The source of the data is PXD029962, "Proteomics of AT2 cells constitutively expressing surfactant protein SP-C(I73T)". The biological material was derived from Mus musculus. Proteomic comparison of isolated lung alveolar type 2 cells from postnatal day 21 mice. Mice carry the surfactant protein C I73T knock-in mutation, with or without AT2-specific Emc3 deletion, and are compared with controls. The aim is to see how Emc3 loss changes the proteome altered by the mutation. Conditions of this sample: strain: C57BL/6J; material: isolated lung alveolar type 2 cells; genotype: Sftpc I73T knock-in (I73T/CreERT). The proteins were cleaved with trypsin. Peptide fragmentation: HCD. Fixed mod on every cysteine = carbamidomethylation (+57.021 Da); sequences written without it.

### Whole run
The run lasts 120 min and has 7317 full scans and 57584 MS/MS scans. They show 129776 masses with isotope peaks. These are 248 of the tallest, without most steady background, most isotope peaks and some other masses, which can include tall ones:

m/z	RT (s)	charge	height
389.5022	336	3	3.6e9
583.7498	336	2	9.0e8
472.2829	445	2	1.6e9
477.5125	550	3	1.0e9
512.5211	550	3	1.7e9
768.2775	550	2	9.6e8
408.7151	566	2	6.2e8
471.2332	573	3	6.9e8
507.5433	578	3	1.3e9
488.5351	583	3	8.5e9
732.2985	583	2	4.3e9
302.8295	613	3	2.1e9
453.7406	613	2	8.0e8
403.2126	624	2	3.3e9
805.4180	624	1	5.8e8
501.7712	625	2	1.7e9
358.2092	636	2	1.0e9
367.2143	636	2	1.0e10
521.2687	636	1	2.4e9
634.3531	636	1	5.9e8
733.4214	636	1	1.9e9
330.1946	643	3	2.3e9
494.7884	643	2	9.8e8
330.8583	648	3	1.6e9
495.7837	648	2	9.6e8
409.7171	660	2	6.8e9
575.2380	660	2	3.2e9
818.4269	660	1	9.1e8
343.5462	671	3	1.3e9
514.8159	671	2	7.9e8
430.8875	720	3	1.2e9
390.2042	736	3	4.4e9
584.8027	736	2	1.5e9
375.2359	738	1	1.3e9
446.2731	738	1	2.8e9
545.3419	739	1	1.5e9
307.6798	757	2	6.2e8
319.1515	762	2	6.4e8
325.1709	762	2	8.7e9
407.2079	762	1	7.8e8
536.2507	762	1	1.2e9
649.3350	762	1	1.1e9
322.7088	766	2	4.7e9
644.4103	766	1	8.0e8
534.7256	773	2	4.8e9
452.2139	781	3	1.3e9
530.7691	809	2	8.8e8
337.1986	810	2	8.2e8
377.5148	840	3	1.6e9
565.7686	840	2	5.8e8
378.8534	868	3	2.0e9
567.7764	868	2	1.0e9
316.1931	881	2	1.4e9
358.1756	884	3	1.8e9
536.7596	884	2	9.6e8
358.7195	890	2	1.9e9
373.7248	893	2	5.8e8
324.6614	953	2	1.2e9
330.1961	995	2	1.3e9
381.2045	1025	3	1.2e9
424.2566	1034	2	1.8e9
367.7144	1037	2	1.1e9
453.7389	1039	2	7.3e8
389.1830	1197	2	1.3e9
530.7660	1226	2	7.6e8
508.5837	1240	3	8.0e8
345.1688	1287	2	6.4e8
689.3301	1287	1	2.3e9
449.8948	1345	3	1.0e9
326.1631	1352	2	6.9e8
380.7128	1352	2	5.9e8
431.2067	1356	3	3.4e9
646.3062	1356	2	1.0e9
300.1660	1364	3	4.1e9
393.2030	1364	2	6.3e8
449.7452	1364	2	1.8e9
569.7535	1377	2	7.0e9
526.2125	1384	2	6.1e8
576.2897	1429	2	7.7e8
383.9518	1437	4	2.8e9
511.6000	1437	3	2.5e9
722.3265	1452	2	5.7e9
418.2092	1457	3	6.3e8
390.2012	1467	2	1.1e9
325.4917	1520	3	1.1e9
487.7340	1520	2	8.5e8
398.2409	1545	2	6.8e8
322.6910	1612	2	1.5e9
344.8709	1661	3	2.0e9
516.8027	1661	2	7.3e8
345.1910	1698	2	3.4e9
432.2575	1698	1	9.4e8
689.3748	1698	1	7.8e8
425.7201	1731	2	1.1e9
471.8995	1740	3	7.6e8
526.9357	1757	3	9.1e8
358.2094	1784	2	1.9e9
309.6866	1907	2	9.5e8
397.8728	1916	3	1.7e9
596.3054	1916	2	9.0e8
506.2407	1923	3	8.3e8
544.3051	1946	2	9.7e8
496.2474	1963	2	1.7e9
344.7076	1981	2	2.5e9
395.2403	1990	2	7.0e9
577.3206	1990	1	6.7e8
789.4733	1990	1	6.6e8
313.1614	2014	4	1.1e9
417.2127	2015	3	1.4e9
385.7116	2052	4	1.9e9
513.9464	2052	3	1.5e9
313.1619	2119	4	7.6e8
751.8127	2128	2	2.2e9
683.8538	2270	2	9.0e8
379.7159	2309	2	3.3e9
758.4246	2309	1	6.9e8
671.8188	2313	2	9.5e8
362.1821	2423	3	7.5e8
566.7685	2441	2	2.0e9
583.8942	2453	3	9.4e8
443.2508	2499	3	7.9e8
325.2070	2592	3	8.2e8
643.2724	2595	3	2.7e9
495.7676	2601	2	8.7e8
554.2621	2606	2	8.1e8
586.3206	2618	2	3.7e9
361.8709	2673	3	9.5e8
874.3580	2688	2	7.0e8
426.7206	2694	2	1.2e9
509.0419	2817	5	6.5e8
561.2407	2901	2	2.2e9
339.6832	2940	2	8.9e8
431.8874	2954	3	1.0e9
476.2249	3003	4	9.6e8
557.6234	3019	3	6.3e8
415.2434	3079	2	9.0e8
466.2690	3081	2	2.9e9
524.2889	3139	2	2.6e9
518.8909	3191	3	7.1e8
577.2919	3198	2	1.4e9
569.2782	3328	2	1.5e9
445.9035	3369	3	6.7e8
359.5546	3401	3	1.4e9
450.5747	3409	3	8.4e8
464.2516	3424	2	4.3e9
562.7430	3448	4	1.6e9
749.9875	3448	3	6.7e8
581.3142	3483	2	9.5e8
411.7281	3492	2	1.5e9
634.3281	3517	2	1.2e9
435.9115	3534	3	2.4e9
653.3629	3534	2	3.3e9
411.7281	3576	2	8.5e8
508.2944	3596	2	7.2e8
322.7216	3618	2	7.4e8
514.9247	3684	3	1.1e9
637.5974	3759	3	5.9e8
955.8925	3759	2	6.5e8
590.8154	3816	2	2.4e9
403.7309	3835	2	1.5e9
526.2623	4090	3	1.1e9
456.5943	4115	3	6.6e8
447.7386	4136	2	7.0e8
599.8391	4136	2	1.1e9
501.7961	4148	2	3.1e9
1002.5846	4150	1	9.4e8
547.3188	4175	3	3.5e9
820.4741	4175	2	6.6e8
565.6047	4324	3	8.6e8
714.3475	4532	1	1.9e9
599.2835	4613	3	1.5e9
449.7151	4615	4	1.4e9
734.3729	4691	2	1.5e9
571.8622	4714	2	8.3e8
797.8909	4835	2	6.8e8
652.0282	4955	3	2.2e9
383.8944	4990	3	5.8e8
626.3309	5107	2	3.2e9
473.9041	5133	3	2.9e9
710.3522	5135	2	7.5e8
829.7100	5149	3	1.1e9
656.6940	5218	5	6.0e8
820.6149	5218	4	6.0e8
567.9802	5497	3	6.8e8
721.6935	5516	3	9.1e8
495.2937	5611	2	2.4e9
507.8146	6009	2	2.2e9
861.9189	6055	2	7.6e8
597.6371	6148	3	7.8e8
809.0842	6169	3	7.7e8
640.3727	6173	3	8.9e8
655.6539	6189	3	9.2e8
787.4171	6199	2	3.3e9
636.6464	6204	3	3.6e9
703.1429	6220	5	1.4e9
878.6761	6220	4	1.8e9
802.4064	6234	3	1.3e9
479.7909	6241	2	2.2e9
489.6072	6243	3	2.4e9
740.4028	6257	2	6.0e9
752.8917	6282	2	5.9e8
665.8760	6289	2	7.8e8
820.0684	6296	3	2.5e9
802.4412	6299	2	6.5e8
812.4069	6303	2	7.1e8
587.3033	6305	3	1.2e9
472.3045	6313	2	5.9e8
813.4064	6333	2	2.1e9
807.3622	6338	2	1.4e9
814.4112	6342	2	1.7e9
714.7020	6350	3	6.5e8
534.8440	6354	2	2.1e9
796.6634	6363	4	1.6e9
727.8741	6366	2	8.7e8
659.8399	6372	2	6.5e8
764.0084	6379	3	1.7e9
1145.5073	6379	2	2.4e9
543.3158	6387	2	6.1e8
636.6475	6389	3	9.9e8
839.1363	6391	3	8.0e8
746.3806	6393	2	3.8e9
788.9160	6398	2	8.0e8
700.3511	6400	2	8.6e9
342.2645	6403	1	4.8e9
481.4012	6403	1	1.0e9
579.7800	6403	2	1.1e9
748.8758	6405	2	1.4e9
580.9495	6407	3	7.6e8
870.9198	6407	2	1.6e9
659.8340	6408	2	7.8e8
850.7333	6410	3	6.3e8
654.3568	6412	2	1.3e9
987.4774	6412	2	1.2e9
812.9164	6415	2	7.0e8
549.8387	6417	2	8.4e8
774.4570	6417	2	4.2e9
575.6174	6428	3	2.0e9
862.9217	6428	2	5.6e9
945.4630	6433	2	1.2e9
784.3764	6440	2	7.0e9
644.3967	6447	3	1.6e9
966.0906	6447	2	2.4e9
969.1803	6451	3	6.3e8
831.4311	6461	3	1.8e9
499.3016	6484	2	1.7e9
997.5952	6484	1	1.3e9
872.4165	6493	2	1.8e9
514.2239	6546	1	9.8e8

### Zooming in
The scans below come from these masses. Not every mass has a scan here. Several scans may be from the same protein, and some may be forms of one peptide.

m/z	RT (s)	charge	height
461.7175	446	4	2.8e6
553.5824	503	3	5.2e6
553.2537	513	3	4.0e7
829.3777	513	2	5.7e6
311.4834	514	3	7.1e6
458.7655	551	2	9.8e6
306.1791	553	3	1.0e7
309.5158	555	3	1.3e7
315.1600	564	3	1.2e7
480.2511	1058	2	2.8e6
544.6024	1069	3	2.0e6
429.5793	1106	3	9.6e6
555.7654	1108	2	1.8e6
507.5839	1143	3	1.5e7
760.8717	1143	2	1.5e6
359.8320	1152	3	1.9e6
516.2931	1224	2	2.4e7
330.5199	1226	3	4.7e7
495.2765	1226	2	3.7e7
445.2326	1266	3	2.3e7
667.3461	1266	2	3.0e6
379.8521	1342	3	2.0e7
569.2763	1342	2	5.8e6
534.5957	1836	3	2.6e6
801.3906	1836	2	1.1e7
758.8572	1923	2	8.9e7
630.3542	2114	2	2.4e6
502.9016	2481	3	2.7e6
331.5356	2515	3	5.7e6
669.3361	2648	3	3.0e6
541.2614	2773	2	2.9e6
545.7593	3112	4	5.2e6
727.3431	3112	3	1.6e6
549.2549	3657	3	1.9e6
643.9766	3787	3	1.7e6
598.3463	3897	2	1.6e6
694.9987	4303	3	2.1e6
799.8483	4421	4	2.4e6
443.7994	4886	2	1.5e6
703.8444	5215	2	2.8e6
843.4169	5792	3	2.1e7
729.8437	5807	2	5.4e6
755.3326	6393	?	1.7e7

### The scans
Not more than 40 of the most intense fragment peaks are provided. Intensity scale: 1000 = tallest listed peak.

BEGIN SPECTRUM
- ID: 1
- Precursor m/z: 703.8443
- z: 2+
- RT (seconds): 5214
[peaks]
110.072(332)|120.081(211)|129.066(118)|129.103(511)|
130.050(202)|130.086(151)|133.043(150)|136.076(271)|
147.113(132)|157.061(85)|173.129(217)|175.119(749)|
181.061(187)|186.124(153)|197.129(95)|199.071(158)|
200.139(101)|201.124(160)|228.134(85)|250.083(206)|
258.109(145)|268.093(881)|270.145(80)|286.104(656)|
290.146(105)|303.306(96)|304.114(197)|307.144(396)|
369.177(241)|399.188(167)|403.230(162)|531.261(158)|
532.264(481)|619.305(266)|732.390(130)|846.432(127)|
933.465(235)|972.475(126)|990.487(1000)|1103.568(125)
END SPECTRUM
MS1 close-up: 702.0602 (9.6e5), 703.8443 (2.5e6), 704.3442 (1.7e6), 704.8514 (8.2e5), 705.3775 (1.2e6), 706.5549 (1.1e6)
Candidates:
  (+42.01)-SSSLGSNLSELDR (confidence 99%)
Source protein: Paxillin (Pxn, Q8VI36)
Fragment matches: 175.12 y1, 290.15 y2, 403.23 y3, 619.31 y5, 732.39 y6, 846.43 y7, 933.47 y8, 990.49 y9, 1103.57 y10, 130.05 b1, 304.11 b3, 972.48 y9-H2O, 199.07 b2-H2O, 286.10 b3-H2O, 399.19 b4-H2O, 173.13 int(SL-CO), 200.14 int(NL-CO), 201.12 int(SL), 228.13 int(NL)

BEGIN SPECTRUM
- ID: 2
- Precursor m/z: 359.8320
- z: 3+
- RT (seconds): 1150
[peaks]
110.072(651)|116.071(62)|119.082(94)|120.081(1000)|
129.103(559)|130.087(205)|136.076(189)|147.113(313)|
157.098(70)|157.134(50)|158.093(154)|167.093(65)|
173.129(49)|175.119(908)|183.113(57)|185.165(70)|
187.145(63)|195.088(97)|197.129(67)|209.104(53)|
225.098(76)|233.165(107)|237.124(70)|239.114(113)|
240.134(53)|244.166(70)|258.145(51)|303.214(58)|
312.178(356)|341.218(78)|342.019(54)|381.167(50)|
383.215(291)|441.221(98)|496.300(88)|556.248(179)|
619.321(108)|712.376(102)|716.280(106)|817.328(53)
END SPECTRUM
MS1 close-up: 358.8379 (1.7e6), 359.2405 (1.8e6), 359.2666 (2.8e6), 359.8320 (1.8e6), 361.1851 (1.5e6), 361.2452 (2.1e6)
Candidates:
  FLTCDEHR (confidence 99%)
Source protein: Inositol 1,4,5-trisphosphate-gated calcium channel ITPR1 (Itpr1, P11881)
Fragment matches: 175.12 y1, 312.18 y2, 441.22 y3, 556.25 y4, 716.28 y5, 817.33 y6, 158.09 y1-NH3, 233.17 a2, 110.07 imm H, 120.08 imm F

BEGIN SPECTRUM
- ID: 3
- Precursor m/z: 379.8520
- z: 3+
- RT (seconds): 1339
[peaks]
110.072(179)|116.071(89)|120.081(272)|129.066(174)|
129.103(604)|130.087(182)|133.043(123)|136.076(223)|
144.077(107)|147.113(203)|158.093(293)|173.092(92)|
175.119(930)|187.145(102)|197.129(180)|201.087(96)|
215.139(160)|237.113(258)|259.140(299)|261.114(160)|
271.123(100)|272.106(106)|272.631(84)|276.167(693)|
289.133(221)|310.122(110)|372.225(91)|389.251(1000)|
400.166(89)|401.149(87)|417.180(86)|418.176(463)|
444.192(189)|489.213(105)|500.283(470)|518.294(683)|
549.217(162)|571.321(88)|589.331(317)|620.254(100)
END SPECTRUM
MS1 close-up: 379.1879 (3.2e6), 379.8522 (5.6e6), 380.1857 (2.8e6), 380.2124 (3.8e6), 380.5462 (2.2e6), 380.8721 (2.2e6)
Candidates:
  CKEMAELTR (confidence 99%)
Source protein: Spectrin beta chain, non-erythrocytic 1 (Sptbn1, Q62261)
Fragment matches: 175.12 y1, 276.17 y2, 389.25 y3, 518.29 y4, 589.33 y5, 289.13 b2, 418.18 b3, 549.22 b4, 620.25 b5, 158.09 y1-NH3, 259.14 y2-NH3, 372.23 y3-NH3, 500.28 y4-H2O, 571.32 y5-H2O, 271.12 b2-H2O, 272.11 b2-NH3, 400.17 b3-H2O, 401.15 b3-NH3, 133.04 a1, 173.09 int(AE-CO), 187.15 int(LT-CO), 197.13 int(LT-H2O), 201.09 int(AE), 215.14 int(LT)

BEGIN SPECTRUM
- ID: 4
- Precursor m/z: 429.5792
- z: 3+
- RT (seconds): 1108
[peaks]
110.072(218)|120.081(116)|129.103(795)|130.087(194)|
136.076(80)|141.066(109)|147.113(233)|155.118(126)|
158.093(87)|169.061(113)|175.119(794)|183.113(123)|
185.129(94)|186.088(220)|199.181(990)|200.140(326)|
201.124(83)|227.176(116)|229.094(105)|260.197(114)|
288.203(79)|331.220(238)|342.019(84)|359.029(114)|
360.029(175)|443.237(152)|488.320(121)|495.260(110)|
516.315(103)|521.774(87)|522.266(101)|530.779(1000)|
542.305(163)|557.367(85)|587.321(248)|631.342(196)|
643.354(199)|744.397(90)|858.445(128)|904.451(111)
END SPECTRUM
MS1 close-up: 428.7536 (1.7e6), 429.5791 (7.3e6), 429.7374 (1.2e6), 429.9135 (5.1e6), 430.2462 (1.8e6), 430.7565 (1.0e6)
Candidates:
  LIANNTTVERR (confidence 99%)
Source protein: Actin-like protein 6A (Actl6a, Q9Z2N8)
Fragment matches: 175.12 y1, 331.22 y2, 495.26 y8²⁺, 530.78 y9²⁺, 587.32 y10²⁺, 227.18 b2, 158.09 y1-NH3, 443.24 y3-NH3, 542.31 y4-NH3, 643.35 y5-NH3, 744.40 y6-NH3, 858.45 y7-NH3, 521.77 y9-H2O²⁺, 522.27 y9-NH3²⁺, 199.18 a2, 183.11 int(TV-H2O), 185.13 int(IA), 186.09 int(AN), 201.12 int(TV), 229.09 int(NN)

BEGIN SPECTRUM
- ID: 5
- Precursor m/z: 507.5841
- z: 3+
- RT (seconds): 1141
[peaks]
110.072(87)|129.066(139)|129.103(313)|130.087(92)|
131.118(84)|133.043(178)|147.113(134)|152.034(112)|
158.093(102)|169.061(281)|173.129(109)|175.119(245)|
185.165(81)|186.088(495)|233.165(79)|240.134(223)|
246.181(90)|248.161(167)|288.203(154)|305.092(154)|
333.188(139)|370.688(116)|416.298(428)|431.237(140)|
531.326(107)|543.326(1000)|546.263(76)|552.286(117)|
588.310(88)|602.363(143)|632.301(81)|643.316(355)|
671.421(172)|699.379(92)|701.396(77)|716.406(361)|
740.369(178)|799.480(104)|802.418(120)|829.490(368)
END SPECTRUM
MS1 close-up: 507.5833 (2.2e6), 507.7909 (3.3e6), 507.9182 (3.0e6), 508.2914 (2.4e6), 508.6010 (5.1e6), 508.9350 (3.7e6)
Candidates:
  GSLCSGCQKPITGR (confidence 99%)
Source protein: Paxillin (Pxn, Q8VI36)
Fragment matches: 175.12 y1, 333.19 y3, 543.33 y5, 671.42 y6, 799.48 y7, 552.29 y10²⁺, 632.30 y11²⁺, 158.09 y1-NH3, 240.13 b3-H2O, 305.09 int(CSG), 133.04 imm C(cam)

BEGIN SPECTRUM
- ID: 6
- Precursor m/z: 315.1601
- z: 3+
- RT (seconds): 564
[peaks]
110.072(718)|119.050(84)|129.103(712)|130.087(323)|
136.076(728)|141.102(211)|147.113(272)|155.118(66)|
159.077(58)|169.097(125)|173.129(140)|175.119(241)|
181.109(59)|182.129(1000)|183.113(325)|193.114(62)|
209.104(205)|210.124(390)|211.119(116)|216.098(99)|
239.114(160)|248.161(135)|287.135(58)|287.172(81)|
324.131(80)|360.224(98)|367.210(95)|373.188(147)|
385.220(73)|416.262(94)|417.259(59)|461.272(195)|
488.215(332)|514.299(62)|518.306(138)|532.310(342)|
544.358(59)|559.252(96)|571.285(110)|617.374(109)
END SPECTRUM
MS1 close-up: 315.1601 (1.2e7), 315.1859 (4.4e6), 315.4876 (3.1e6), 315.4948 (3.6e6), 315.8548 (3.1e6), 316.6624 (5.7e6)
Candidates:
  QVYD(-18.01)AHTK (confidence 50%)
  another sequence or form (confidence 50%)
Source protein: Caveolin-1 (Cav1, P49817), if the peptide is right
Fragment matches: 147.11 y1, 248.16 y2, 385.22 y3, 193.11 y3²⁺, 488.22 b4, 559.25 b5, 129.10 y1-H2O, 130.09 y1-NH3, 367.21 y3-H2O, 210.12 b2-H2O, 373.19 b3-H2O, 110.07 imm H, 136.08 imm Y

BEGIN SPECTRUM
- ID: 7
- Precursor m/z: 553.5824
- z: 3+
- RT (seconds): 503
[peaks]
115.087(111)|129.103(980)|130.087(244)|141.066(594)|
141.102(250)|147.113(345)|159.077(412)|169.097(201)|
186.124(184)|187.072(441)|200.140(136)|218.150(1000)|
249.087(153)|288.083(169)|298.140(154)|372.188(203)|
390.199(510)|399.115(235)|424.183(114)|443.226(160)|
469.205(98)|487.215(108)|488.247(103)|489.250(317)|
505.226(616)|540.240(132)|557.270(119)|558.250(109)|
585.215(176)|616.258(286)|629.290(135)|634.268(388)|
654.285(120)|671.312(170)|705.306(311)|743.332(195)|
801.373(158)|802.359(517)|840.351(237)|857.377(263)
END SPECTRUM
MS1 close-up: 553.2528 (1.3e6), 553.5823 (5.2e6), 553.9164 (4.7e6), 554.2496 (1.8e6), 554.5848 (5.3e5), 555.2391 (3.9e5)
Candidates:
  ADAGKDANNPAEN(+0.98)GDAK (confidence 99%)
Source protein: Non-histone chromosomal protein HMG-17 (Hmgn2, P09602)
Fragment matches: 147.11 y1, 218.15 y2, 390.20 y4, 505.23 y5, 634.27 y6, 705.31 y7, 802.36 y8, 187.07 b2, 443.23 b5, 558.25 b6, 629.29 b7, 743.33 b8, 857.38 b9, 129.10 y1-H2O, 130.09 y1-NH3, 200.14 y2-H2O, 372.19 y4-H2O, 487.22 y5-H2O, 616.26 y6-H2O, 540.24 b6-H2O, 840.35 b9-NH3, 469.21 b10-NH3²⁺, 159.08 a2, 141.10 int(PA-CO), 169.10 int(PA), 186.12 int(GK), 288.08 int(N(+0.98)GD), 298.14 int(PAE), 585.22 int(PAEN(+0.98)GD)

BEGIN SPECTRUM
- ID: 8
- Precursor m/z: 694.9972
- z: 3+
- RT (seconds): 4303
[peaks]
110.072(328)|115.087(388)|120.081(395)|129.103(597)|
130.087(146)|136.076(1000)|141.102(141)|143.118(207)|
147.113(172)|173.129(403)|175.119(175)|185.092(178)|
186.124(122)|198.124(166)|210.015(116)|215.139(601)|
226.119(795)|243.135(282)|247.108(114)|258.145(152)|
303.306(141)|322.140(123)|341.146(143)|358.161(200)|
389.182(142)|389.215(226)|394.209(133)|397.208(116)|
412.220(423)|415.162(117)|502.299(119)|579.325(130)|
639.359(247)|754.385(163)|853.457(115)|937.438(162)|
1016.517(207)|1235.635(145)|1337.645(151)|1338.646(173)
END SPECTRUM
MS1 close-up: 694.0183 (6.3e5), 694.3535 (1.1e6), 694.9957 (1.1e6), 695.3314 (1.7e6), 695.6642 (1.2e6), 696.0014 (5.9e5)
Candidates:
  IEDPQYGTYYVDHLNQK (confidence 99%)
Source protein: Membrane-associated guanylate kinase, WW and PDZ domain-containing protein 3 (Magi3, Q9EQJ9)
Fragment matches: 147.11 y1, 389.22 y3, 502.30 y4, 639.36 y5, 754.39 y6, 853.46 y7, 1016.52 y8, 1337.65 y11, 243.14 b2, 358.16 b3, 129.10 y1-H2O, 130.09 y1-NH3, 258.15 y2-NH3, 215.14 a2, 198.12 int(PQ-CO), 226.12 int(PQ), 322.14 int(YGT), 341.15 int(DPQ), 389.18 int(PQY), 110.07 imm H, 136.08 imm Y, 1338.65 y11 M+1

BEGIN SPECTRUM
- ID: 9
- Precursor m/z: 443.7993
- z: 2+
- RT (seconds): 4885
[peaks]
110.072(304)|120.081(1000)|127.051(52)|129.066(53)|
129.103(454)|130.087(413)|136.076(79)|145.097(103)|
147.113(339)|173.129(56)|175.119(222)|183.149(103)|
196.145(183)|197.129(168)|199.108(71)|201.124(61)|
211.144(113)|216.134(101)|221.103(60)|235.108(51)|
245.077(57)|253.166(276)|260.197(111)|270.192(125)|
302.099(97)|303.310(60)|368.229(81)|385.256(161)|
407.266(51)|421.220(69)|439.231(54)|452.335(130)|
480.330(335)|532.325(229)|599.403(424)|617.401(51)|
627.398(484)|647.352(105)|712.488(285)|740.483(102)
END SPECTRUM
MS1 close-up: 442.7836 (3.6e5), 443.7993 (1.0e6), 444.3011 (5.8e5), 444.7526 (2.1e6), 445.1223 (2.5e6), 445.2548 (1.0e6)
Candidates:
  IRPLFLK (confidence 30%)
  LRPLFIK (confidence 30%)
  IRPIFLK (confidence 30%)
Source protein: Receptor expression-enhancing protein (Reep5, G3X8R0)
Fragment matches, assuming the first: 147.11 y1, 260.20 y2, 407.27 y3, 617.40 y5, 270.19 b2, 480.33 b4, 627.40 b5, 740.48 b6, 129.10 y1-H2O, 130.09 y1-NH3, 253.17 b2-NH3, 452.34 a4, 599.40 a5, 712.49 a6, 183.15 int(PL-CO), 211.14 int(PL), 120.08 imm F

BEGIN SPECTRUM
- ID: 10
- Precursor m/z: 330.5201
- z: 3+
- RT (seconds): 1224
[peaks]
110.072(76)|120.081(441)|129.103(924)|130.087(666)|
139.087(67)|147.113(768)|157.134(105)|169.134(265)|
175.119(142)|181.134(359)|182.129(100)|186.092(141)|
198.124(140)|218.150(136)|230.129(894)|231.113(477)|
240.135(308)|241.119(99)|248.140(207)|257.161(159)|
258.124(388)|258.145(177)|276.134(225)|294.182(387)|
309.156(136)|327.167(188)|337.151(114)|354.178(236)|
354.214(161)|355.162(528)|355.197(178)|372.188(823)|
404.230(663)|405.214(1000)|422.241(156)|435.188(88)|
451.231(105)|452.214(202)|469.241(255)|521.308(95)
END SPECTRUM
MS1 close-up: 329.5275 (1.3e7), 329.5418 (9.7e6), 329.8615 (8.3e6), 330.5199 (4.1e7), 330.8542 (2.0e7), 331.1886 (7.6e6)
Candidates:
  KENPVQFK (confidence 99%)
Source protein: Ezrin (Ezr, P26040)
Fragment matches: 147.11 y1, 294.18 y2, 422.24 y3, 521.31 y4, 258.15 b2, 372.19 b3, 469.24 b4, 129.10 y1-H2O, 130.09 y1-NH3, 404.23 y3-H2O, 405.21 y3-NH3, 240.14 b2-H2O, 241.12 b2-NH3, 354.18 b3-H2O, 355.16 b3-NH3, 451.23 b4-H2O, 452.21 b4-NH3, 248.14 int(QF-CO), 276.13 int(QF), 120.08 imm F

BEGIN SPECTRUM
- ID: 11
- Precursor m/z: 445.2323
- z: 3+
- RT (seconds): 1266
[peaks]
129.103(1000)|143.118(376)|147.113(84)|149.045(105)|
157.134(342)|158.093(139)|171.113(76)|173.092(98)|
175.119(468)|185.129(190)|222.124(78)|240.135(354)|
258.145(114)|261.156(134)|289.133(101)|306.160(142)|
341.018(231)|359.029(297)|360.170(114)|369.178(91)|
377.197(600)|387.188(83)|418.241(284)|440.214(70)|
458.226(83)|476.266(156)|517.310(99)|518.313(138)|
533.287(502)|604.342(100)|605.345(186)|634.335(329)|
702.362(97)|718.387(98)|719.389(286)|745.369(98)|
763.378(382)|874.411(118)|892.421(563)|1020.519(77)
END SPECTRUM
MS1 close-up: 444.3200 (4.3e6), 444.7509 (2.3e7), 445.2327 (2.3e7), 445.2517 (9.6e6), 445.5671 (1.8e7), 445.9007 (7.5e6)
Candidates:
  LAEKEETGVAMR (confidence 99%)
Source protein: Protein-glutamine gamma-glutamyltransferase 2 (Tgm2, P21981)
Fragment matches: 175.12 y1, 306.16 y2, 377.20 y3, 476.27 y4, 533.29 y5, 634.34 y6, 763.38 y7, 892.42 y8, 1020.52 y9, 185.13 b2, 158.09 y1-NH3, 289.13 y2-NH3, 360.17 y3-NH3, 745.37 y7-H2O, 874.41 y8-H2O, 157.13 a2, 143.12 int(VA-CO), 171.11 int(VA), 240.14 int(EK-H2O), 258.15 int(EK), 369.18 int(EKE-H2O), 387.19 int(EKE), 458.23 int(AEKE)

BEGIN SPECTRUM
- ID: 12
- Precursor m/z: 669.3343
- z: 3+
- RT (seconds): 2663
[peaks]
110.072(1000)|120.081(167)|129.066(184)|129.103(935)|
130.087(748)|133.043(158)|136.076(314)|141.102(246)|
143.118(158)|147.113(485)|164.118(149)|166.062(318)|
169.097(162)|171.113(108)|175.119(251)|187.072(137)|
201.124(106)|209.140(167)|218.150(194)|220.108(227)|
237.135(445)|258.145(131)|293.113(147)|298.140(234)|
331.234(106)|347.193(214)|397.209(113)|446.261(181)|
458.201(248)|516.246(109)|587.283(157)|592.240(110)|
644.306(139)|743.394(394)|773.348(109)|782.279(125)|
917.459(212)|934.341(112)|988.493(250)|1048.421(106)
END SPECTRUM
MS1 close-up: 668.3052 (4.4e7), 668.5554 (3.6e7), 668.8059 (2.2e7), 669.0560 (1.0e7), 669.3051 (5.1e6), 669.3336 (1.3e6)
Candidates:
  EFKEAGEQVASSPAEVAEK (confidence 90%)
Source protein: 3-hydroxyisobutyrate dehydrogenase, mitochondrial (Hibadh, Q99L13)
Fragment matches: 147.11 y1, 347.19 y3, 446.26 y4, 743.39 y7, 917.46 y9, 988.49 y10, 129.10 y1-H2O, 130.09 y1-NH3, 258.15 y2-H2O, 516.25 b4-H2O, 587.28 b5-H2O, 644.31 b6-H2O, 773.35 b7-H2O, 298.14 int(PAE), 397.21 int(PAEV), 120.08 imm F

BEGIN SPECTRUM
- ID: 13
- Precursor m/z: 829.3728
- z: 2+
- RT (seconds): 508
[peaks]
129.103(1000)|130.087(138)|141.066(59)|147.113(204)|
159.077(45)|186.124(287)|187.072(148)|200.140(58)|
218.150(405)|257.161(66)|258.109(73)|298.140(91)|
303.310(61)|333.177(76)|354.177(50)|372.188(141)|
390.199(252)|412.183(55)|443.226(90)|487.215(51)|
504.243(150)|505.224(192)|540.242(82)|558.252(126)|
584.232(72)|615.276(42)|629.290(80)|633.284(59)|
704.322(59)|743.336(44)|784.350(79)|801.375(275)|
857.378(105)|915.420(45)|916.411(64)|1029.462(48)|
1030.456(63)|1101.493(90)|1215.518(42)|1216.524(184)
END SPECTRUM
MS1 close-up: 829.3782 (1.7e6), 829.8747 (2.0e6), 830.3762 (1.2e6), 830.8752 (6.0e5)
Relative to scan 7, the neutral mass is about 0.99 Da lighter. Shared peaks include scan 7's b5, b6, b7, b8, b9, y1, y2 and y4. Moved by the same mass: scan 7's y5 to 504.24, y6 to 633.28, y7 to 704.32, y8 to 801.38.
Candidates:
  ADAGKDANNPAENGDAK (confidence 90%)
Source protein: Non-histone chromosomal protein HMG-17 (Hmgn2, P09602)
Fragment matches: 147.11 y1, 218.15 y2, 333.18 y3, 390.20 y4, 504.24 y5, 633.28 y6, 704.32 y7, 801.38 y8, 915.42 y9, 1029.46 y10, 1215.52 y12, 187.07 b2, 258.11 b3, 443.23 b5, 558.25 b6, 629.29 b7, 743.34 b8, 857.38 b9, 129.10 y1-H2O, 130.09 y1-NH3, 200.14 y2-H2O, 372.19 y4-H2O, 487.22 y5-NH3, 615.28 y6-H2O, 784.35 y8-NH3, 540.24 b6-H2O, 159.08 a2, 186.12 int(GK), 257.16 int(AGK), 298.14 int(PAE), 412.18 int(NPAE), 584.23 int(PAENGD)

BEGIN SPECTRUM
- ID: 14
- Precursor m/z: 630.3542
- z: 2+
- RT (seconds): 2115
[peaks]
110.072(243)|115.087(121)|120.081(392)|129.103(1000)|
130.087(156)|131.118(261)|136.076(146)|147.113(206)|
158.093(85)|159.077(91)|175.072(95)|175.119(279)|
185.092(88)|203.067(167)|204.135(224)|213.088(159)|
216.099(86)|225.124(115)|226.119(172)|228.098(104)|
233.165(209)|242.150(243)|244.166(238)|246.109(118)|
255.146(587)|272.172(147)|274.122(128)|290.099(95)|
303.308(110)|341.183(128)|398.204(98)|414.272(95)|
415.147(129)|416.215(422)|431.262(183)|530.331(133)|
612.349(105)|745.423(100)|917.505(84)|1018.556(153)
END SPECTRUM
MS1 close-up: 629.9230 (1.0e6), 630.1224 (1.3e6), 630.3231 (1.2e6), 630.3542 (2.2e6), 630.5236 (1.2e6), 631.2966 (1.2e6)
Candidates:
  LQTTASQVGNLK (confidence 99%)
Source protein: Dynein axonemal heavy chain 11 (Dnah11, E9Q7N9)
Fragment matches: 147.11 y1, 431.26 y4, 530.33 y5, 745.42 y7, 917.51 y9, 1018.56 y10, 242.15 b2, 129.10 y1-H2O, 130.09 y1-NH3, 225.12 b2-NH3

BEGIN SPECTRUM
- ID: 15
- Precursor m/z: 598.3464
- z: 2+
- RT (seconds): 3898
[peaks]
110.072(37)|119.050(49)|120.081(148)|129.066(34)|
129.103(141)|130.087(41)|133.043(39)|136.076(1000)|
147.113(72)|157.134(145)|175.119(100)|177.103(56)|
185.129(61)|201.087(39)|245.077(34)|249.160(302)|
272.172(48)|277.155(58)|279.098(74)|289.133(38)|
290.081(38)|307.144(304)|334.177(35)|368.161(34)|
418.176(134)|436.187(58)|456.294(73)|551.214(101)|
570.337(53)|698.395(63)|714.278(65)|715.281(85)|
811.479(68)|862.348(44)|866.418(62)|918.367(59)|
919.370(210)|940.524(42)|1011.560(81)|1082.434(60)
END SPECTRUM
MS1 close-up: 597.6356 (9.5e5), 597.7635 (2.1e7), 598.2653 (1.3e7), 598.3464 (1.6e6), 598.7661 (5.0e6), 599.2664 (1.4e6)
Candidates:
  AIAELQNPALR (confidence 99%)
Source protein: Dynein axonemal heavy chain 11 (Dnah11, E9Q7N9)
Fragment matches: 175.12 y1, 456.29 y4, 570.34 y5, 698.40 y6, 811.48 y7, 940.52 y8, 1011.56 y9, 185.13 b2, 277.16 y5-NH3²⁺, 157.13 a2
Another precursor seems to contribute: IYGFYDECK, charge 2, m/z 597.76; its peaks: 147.11 y1, 307.14 y2, 334.18 b3, 436.19 y3, 551.21 y4, 714.28 y5, 918.37 y7

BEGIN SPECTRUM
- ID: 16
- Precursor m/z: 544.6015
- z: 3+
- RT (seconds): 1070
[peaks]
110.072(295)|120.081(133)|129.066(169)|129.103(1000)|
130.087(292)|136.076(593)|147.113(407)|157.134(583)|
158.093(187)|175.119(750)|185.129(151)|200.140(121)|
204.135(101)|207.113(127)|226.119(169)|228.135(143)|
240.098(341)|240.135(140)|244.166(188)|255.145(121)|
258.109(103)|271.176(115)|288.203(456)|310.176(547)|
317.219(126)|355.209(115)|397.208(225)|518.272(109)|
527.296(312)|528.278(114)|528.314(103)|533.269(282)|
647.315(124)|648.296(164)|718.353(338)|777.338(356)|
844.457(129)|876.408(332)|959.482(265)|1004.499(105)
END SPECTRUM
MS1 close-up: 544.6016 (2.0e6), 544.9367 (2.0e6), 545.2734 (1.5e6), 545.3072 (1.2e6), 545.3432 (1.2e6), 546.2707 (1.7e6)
Candidates:
  AIEQADKVEDTQER (confidence 99%)
Source protein: Dynein axonemal heavy chain 11 (Dnah11, E9Q7N9)
Fragment matches: 175.12 y1, 533.27 y4, 648.30 y5, 777.34 y6, 876.41 y7, 1004.50 y8, 185.13 b2, 158.09 y1-NH3, 157.13 a2

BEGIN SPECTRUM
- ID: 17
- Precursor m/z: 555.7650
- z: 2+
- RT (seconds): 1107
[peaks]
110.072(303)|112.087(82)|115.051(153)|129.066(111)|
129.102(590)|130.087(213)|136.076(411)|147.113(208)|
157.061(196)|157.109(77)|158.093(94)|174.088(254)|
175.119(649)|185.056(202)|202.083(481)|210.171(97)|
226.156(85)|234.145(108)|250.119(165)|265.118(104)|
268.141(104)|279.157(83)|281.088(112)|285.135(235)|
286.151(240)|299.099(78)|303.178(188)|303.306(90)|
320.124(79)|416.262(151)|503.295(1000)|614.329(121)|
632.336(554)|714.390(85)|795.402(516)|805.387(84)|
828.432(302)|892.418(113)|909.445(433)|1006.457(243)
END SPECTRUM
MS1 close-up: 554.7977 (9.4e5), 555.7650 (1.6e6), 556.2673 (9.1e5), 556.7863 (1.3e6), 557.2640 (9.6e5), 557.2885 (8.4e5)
Candidates:
  NSNYESIQR (confidence 99%)
Source protein: Protein phosphatase PTC7 homolog (Pptc7, Q6NVE9)
Fragment matches: 175.12 y1, 303.18 y2, 416.26 y3, 503.30 y4, 632.34 y5, 795.40 y6, 909.45 y7, 202.08 b2, 157.11 y1-H2O, 158.09 y1-NH3, 286.15 y2-NH3, 614.33 y5-H2O, 892.42 y7-NH3, 185.06 b2-NH3, 299.10 b3-NH3, 174.09 a2, 112.09 imm R-NH3, 136.08 imm Y

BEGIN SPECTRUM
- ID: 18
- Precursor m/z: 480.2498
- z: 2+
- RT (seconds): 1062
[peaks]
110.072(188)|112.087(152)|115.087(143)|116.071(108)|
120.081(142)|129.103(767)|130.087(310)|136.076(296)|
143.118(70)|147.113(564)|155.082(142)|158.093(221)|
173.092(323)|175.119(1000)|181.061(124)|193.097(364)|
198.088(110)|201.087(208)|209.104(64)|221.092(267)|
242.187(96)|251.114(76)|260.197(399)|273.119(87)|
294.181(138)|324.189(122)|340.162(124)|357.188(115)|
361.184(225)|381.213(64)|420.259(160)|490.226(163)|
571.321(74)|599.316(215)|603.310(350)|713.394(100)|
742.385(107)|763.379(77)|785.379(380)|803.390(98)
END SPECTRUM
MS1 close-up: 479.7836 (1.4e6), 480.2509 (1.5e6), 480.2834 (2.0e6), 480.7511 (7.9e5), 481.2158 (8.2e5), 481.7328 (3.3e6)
Candidates:
  AERLEADR (confidence 99%)
Source protein: Ezrin (Ezr, P26040)
Fragment matches: 175.12 y1, 361.18 y3, 490.23 y4, 603.31 y5, 201.09 b2, 357.19 b3, 599.32 b5, 785.38 b7, 158.09 y1-NH3, 273.12 y2-NH3, 742.39 y6-NH3, 340.16 b3-NH3, 173.09 a2, 571.32 a5, 112.09 imm R-NH3

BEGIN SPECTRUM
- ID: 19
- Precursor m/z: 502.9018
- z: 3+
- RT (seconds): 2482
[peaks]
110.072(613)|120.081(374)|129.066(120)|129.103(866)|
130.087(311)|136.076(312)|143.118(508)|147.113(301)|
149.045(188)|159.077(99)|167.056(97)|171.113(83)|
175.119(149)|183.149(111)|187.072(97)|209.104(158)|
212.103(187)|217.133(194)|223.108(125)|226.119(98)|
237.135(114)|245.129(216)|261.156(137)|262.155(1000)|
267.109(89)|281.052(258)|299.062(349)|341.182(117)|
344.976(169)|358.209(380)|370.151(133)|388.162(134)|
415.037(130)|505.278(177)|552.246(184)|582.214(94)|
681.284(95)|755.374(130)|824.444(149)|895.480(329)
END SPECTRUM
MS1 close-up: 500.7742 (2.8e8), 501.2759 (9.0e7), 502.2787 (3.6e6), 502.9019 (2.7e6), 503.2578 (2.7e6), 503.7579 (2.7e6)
Candidates:
  AGEEEHVYSFPNK (confidence 99%)
Source protein: Paxillin (Pxn, Q8VI36)
Fragment matches: 147.11 y1, 261.16 y2, 358.21 y3, 505.28 y4, 755.37 y6, 129.07 b2, 129.10 y1-H2O, 130.09 y1-NH3, 341.18 y3-NH3, 110.07 imm H, 120.08 imm F, 136.08 imm Y

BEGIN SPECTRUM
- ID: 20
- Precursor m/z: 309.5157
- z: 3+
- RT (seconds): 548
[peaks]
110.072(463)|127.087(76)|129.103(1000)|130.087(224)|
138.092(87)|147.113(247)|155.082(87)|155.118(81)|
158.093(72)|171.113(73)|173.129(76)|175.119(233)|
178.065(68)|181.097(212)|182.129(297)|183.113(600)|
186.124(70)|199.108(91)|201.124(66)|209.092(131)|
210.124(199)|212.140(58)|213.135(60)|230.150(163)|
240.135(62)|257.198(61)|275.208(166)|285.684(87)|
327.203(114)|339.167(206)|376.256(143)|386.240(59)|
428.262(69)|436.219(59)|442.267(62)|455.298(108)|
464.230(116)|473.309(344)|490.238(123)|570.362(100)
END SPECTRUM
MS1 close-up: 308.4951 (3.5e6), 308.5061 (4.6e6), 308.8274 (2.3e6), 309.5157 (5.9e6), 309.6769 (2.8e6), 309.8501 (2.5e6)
Candidates:
  QVEPPTKK (confidence 99%)
Source protein: Elongation factor 1-delta (Eef1d, P57776)
Fragment matches: 147.11 y1, 275.21 y2, 376.26 y3, 473.31 y4, 570.36 y5, 285.68 y5²⁺, 129.10 y1-H2O, 130.09 y1-NH3, 257.20 y2-H2O, 455.30 y4-H2O, 210.12 b2-H2O, 339.17 b3-H2O, 436.22 b4-H2O, 327.20 int(PTK)

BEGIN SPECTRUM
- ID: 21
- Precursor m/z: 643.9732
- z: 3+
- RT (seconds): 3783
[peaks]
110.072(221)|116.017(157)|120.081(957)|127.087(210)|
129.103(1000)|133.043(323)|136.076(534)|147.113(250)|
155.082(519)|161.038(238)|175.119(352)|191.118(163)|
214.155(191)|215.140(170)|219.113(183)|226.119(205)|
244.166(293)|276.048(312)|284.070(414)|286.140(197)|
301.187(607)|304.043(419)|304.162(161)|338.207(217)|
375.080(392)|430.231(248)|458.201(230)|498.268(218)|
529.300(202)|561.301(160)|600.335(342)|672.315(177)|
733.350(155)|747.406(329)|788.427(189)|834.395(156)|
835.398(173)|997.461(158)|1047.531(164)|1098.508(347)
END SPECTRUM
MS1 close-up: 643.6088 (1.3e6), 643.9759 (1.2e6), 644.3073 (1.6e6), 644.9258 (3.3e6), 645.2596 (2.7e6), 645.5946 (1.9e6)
Candidates:
  FAPGLSCVTYTGDKEER (confidence 99%)
Source protein: Chromodomain-helicase-DNA-binding protein 1-like (Chd1l, Q9CXF7)
Fragment matches: 175.12 y1, 304.16 y2, 561.30 y4, 733.35 y6, 834.40 y7, 997.46 y8, 1098.51 y9, 219.11 b2, 191.12 a2, 226.12 int(APG), 120.08 imm F, 133.04 imm C(cam), 136.08 imm Y
Another precursor seems to contribute: CCAADDKEACFAVEGPK, charge 3, m/z 643.27; its peaks: 147.11 y1, 244.17 y2, 301.19 y3, 430.23 y4, 529.30 y5, 600.34 y6, 747.41 y7

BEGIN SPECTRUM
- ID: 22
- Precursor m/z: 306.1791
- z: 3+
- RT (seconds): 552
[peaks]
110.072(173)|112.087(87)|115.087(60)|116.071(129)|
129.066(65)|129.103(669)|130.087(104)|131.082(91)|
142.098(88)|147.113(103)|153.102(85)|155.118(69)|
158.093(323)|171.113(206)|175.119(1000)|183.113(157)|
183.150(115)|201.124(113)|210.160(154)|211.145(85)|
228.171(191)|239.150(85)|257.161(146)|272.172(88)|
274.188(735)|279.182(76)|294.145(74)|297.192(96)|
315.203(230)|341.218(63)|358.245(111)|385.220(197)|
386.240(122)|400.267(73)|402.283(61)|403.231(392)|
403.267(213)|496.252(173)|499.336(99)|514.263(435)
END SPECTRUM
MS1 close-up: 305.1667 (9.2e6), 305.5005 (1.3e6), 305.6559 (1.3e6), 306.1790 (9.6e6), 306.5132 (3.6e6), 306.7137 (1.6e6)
Candidates:
  KVSAQEVR (confidence 99%)
Source protein: Ezrin (Ezr, P26040)
Fragment matches: 175.12 y1, 274.19 y2, 403.23 y3, 228.17 b2, 315.20 b3, 386.24 b4, 158.09 y1-NH3, 257.16 y2-NH3, 385.22 y3-H2O, 514.26 y4-NH3, 210.16 b2-H2O, 211.15 b2-NH3, 297.19 b3-H2O, 358.25 a4, 112.09 imm R-NH3

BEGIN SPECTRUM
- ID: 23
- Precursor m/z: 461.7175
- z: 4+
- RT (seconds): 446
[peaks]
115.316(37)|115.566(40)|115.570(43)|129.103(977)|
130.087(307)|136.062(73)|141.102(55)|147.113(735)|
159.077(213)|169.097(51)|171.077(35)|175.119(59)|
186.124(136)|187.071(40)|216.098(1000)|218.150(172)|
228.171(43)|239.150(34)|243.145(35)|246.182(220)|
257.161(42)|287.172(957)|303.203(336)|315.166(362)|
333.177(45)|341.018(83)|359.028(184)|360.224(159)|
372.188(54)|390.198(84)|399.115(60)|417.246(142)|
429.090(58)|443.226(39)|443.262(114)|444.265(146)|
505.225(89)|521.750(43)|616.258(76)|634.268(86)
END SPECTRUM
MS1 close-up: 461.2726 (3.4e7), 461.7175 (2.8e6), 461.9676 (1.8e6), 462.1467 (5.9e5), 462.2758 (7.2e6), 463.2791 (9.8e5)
Compared with scan 7, this peptide measures about 185.12 Da heavier. Recurring here: that scan's y1, y2, y4, y5 and y6. Shifted by that mass: that scan's b2 to 372.19 (b4 here).
Candidates:
  GKADAGKDANNPAEN(+0.98)GDAK (confidence 99%)
Source protein: Non-histone chromosomal protein HMG-17 (Hmgn2, P09602)
Fragment matches: 147.11 y1, 218.15 y2, 333.18 y3, 390.20 y4, 505.23 y5, 634.27 y6, 186.12 b2, 257.16 b3, 372.19 b4, 443.23 b5, 521.75 b11²⁺, 129.10 y1-H2O, 130.09 y1-NH3, 315.17 y3-H2O, 616.26 y6-H2O, 169.10 b2-NH3, 239.15 b3-H2O

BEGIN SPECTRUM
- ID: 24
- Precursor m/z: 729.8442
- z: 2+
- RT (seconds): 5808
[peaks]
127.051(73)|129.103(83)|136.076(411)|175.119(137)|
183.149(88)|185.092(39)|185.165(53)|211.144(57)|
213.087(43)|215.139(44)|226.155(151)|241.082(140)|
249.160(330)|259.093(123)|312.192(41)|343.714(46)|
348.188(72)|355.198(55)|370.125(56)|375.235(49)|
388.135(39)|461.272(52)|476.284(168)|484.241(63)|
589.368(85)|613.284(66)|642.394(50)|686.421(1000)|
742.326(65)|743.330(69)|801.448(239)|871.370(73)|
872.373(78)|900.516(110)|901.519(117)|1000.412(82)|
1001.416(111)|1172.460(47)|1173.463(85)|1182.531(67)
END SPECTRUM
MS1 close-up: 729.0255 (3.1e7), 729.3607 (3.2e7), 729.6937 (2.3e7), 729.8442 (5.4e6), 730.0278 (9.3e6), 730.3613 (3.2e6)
Candidates: none found

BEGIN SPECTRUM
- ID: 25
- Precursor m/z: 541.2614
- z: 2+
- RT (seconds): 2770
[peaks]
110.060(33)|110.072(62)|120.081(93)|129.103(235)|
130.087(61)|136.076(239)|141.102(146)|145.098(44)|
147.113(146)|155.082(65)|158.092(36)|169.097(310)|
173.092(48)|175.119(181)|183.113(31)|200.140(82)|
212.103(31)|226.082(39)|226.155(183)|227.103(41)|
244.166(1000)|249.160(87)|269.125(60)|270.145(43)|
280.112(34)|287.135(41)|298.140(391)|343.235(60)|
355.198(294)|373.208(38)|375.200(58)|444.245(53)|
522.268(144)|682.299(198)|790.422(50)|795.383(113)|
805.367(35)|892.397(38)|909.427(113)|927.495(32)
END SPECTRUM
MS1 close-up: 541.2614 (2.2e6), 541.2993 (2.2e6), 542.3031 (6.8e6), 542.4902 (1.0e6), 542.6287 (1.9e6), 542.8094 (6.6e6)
Candidates:
  ATNLCFAER (confidence 99%)
Source protein: Symplekin (Sympk, Q80X82)
Fragment matches: 175.12 y1, 375.20 y3, 522.27 y4, 682.30 y5, 795.38 y6, 909.43 y7, 173.09 b2, 287.14 b3, 158.09 y1-NH3, 892.40 y7-NH3, 155.08 b2-H2O, 269.13 b3-H2O, 145.10 a2, 120.08 imm F

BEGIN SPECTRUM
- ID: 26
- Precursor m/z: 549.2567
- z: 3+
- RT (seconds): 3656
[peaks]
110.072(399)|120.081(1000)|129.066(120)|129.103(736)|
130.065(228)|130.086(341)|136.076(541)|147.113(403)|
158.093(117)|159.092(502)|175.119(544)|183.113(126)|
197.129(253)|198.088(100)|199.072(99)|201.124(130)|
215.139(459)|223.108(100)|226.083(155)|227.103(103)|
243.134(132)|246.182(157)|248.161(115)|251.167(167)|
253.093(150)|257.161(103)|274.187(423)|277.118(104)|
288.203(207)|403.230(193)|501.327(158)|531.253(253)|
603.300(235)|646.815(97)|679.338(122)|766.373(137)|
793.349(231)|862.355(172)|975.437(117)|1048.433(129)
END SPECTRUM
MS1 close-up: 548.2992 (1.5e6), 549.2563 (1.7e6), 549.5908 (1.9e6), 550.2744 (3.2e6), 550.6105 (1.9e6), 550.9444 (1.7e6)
Candidates:
  TSRGEFDSSEFEVR (confidence 99%)
Source protein: Sorting nexin-7 (Snx7, Q9CY18)
Fragment matches: 175.12 y1, 274.19 y2, 403.23 y3, 679.34 y5, 766.37 y6, 531.25 b5, 793.35 b7, 158.09 y1-NH3, 257.16 y2-NH3, 120.08 imm F

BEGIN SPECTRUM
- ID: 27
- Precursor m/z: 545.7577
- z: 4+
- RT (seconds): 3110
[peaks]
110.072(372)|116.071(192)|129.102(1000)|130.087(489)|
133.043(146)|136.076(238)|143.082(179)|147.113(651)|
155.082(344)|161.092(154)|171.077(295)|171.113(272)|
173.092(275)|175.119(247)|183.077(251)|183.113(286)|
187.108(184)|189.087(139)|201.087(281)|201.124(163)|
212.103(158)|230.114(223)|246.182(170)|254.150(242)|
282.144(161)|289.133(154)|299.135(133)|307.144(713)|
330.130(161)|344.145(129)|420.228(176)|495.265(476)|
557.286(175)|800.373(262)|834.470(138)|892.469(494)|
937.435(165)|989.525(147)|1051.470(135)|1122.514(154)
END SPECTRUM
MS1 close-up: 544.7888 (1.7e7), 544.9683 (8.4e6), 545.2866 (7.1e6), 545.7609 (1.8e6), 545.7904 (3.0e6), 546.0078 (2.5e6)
Candidates:
  EAVSTQVDDLANHNEHLCK (confidence 99%)
Source protein: Testis specific 10 (Tsga10, A0A668KLF4)
Fragment matches: 147.11 y1, 307.14 y2, 420.23 y3, 557.29 y4, 800.37 y6, 937.44 y7, 1051.47 y8, 1122.51 y9, 201.09 b2, 129.10 y1-H2O, 130.09 y1-NH3, 289.13 y2-H2O, 183.08 b2-H2O, 282.14 b3-H2O, 173.09 a2, 330.13 int(VDD), 344.15 int(DDL), 110.07 imm H, 133.04 imm C(cam)

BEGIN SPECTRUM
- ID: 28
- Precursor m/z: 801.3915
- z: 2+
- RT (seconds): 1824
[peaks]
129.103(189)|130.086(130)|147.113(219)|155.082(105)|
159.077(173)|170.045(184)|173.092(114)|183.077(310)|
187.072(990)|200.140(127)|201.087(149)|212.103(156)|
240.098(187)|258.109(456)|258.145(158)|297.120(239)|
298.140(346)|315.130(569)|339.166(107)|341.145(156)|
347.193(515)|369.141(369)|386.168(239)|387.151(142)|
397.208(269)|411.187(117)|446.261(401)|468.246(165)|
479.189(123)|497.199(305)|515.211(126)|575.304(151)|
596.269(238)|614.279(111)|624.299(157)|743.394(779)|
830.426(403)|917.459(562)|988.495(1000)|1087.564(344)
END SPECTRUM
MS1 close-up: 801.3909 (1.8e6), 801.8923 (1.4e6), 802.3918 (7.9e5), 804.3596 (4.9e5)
Relative to scan 12, this peptide measures about 404.21 Da lighter. Recurring here: scan 12's y1, y3, y4, y7, y9 and y10.
Candidates:
  EAGEQVASSPAEVAEK (confidence 99%)
Source protein: 3-hydroxyisobutyrate dehydrogenase, mitochondrial (Hibadh, Q99L13)
Fragment matches: 147.11 y1, 347.19 y3, 446.26 y4, 575.30 y5, 743.39 y7, 830.43 y8, 917.46 y9, 988.50 y10, 1087.56 y11, 201.09 b2, 258.11 b3, 387.15 b4, 515.21 b5, 614.28 b6, 129.10 y1-H2O, 130.09 y1-NH3, 258.15 y2-H2O, 183.08 b2-H2O, 240.10 b3-H2O, 369.14 b4-H2O, 497.20 b5-H2O, 596.27 b6-H2O, 173.09 a2, 159.08 int(AS), 187.07 int(GE), 297.12 int(GEQ-H2O), 298.14 int(PAE), 315.13 int(GEQ), 386.17 int(AGEQ), 397.21 int(PAEV), 468.25 int(PAEVA)

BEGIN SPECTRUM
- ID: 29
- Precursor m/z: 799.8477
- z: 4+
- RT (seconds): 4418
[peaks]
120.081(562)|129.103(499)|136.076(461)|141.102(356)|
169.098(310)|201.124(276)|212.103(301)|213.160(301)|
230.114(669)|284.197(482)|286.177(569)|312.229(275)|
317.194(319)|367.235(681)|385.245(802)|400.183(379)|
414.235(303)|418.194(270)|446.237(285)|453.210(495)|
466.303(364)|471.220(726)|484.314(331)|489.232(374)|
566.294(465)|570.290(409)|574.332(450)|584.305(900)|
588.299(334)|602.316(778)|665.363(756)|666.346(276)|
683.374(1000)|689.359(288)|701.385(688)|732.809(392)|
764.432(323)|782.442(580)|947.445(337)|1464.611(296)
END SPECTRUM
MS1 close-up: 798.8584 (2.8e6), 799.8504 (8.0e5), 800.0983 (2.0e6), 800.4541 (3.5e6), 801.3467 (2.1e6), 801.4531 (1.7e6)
Candidates:
  GATPAEDDEDKDIDLFGSDEEEEDKEAAR (confidence 90%)
Source protein: Elongation factor 1-delta (Eef1d, P57776)
Fragment matches: 317.19 y3, 446.24 y4, 574.33 y5, 689.36 y6, 947.45 y8, 1464.61 y13, 732.81 y13²⁺, 230.11 b3, 212.10 b3-H2O, 120.08 imm F

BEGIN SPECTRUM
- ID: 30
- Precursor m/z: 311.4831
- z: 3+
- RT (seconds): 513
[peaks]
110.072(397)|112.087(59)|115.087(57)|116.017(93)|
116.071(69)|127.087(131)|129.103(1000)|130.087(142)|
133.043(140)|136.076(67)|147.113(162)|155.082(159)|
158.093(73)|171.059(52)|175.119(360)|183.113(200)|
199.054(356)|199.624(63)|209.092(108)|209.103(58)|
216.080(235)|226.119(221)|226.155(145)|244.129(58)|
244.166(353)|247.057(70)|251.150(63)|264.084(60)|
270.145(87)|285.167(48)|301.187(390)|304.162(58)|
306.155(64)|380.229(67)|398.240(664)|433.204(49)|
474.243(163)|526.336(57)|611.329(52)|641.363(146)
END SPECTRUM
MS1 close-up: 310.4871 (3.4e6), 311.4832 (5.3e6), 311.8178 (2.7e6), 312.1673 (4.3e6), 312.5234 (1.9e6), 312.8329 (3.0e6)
Candidates:
  CMDKPGPK (confidence 99%)
Source protein: Mitochondrial import inner membrane translocase subunit Tim8 A (Timm8a1, Q9WVA2)
Fragment matches: 147.11 y1, 244.17 y2, 301.19 y3, 398.24 y4, 199.62 y4²⁺, 526.34 y5, 641.36 y6, 129.10 y1-H2O, 130.09 y1-NH3, 226.16 y2-H2O, 380.23 y4-H2O, 133.04 a1, 264.08 a2

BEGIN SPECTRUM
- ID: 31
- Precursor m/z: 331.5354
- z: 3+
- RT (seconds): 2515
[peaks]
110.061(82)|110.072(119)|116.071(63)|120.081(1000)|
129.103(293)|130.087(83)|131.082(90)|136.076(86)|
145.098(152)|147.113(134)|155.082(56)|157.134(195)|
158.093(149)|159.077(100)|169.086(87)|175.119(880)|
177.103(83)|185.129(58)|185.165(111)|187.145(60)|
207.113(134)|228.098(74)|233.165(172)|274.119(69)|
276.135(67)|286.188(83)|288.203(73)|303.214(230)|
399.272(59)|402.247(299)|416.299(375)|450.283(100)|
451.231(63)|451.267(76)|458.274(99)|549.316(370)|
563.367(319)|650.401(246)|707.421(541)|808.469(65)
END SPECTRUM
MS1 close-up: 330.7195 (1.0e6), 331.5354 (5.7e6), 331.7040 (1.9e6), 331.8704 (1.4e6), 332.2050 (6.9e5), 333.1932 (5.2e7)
Candidates:
  IATGSFLKR (confidence 99%)
Source protein: Bifunctional phosphoribosylaminoimidazole carboxylase/phosphoribosylaminoimidazole succinocarboxamide synthetase (Paics, Q9DCL9)
Fragment matches: 175.12 y1, 303.21 y2, 416.30 y3, 563.37 y4, 650.40 y5, 707.42 y6, 808.47 y7, 185.13 b2, 158.09 y1-NH3, 286.19 y2-NH3, 399.27 y3-NH3, 157.13 a2, 131.08 int(TG-CO), 159.08 int(TG), 120.08 imm F

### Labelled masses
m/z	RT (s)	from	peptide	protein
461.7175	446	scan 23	GKADAGKDANNPAEN(+0.98)GDAK	Hmgn2
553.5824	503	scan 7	ADAGKDANNPAEN(+0.98)GDAK	Hmgn2
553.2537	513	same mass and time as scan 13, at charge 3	ADAGKDANNPAENGDAK	Hmgn2
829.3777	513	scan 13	ADAGKDANNPAENGDAK	Hmgn2
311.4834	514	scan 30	CMDKPGPK	Timm8a1
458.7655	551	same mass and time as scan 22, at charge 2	KVSAQEVR	Ezr
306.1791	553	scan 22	KVSAQEVR	Ezr
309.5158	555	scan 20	QVEPPTKK	Eef1d
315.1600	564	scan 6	QVYD(-18.01)AHTK (uncertain)	Cav1, if the peptide is right
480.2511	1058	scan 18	AERLEADR	Ezr
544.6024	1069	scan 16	AIEQADKVEDTQER	Dnah11
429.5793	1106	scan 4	LIANNTTVERR	Actl6a
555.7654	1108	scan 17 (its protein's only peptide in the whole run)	NSNYESIQR	Pptc7 (rests on one peptide)
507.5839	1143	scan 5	GSLCSGCQKPITGR	Pxn
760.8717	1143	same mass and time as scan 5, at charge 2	GSLCSGCQKPITGR	Pxn
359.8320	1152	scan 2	FLTCDEHR	Itpr1
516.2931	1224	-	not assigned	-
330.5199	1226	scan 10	KENPVQFK	Ezr
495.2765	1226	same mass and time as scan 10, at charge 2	KENPVQFK	Ezr
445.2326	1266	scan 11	LAEKEETGVAMR	Tgm2
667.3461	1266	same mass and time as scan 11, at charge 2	LAEKEETGVAMR	Tgm2
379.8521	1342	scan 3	CKEMAELTR	Sptbn1
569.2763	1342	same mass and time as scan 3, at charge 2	CKEMAELTR	Sptbn1
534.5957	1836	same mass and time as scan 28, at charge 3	EAGEQVASSPAEVAEK	Hibadh
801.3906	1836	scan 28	EAGEQVASSPAEVAEK	Hibadh
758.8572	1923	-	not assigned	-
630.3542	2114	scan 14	LQTTASQVGNLK	Dnah11
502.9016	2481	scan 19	AGEEEHVYSFPNK	Pxn
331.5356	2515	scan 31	IATGSFLKR	Paics
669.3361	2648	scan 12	EFKEAGEQVASSPAEVAEK	Hibadh
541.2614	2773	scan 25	ATNLCFAER	Sympk
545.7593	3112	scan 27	EAVSTQVDDLANHNEHLCK	Tsga10
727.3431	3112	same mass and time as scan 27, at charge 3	EAVSTQVDDLANHNEHLCK	Tsga10
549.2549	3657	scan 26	TSRGEFDSSEFEVR	Snx7
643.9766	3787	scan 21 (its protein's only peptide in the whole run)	FAPGLSCVTYTGDKEER	Chd1l (rests on one peptide)
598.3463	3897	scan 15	AIAELQNPALR	Dnah11
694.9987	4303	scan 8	IEDPQYGTYYVDHLNQK	Magi3
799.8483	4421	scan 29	GATPAEDDEDKDIDLFGSDEEEEDKEAAR	Eef1d
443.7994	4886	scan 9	IRPLFLK (I or L uncertain)	Reep5
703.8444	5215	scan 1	(+42.01)-SSSLGSNLSELDR	Pxn
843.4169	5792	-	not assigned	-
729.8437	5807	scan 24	not assigned	-
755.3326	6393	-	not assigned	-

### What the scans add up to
- Scans 1, 5 and 19: 3 peptides of Paxillin (Pxn, Q8VI36). These scans cover residues 111-123, 135-147 and 532-545 of its 591 residues.
- Scans 7, 13 and 23: 2 peptides of Non-histone chromosomal protein HMG-17 (Hmgn2, P09602). These scans cover residues 58-76 of its 90 residues.
- Scans 10, 18 and 22: 3 peptides of Ezrin (Ezr, P26040). These scans cover residues 64-79 and 386-393 of its 586 residues.
- Scans 12 and 28: 2 peptides of 3-hydroxyisobutyrate dehydrogenase, mitochondrial (Hibadh, Q99L13). These scans cover residues 76-94 of its 335 residues.
- Scans 14, 15 and 16: 3 peptides of Dynein axonemal heavy chain 11 (Dnah11, E9Q7N9). These scans cover residues 1377-1387, 3078-3089 and 3715-3728 of its 4488 residues.
- Scans 20 and 29: 2 peptides of Elongation factor 1-delta (Eef1d, P57776). These scans cover residues 137-173 of its 281 residues.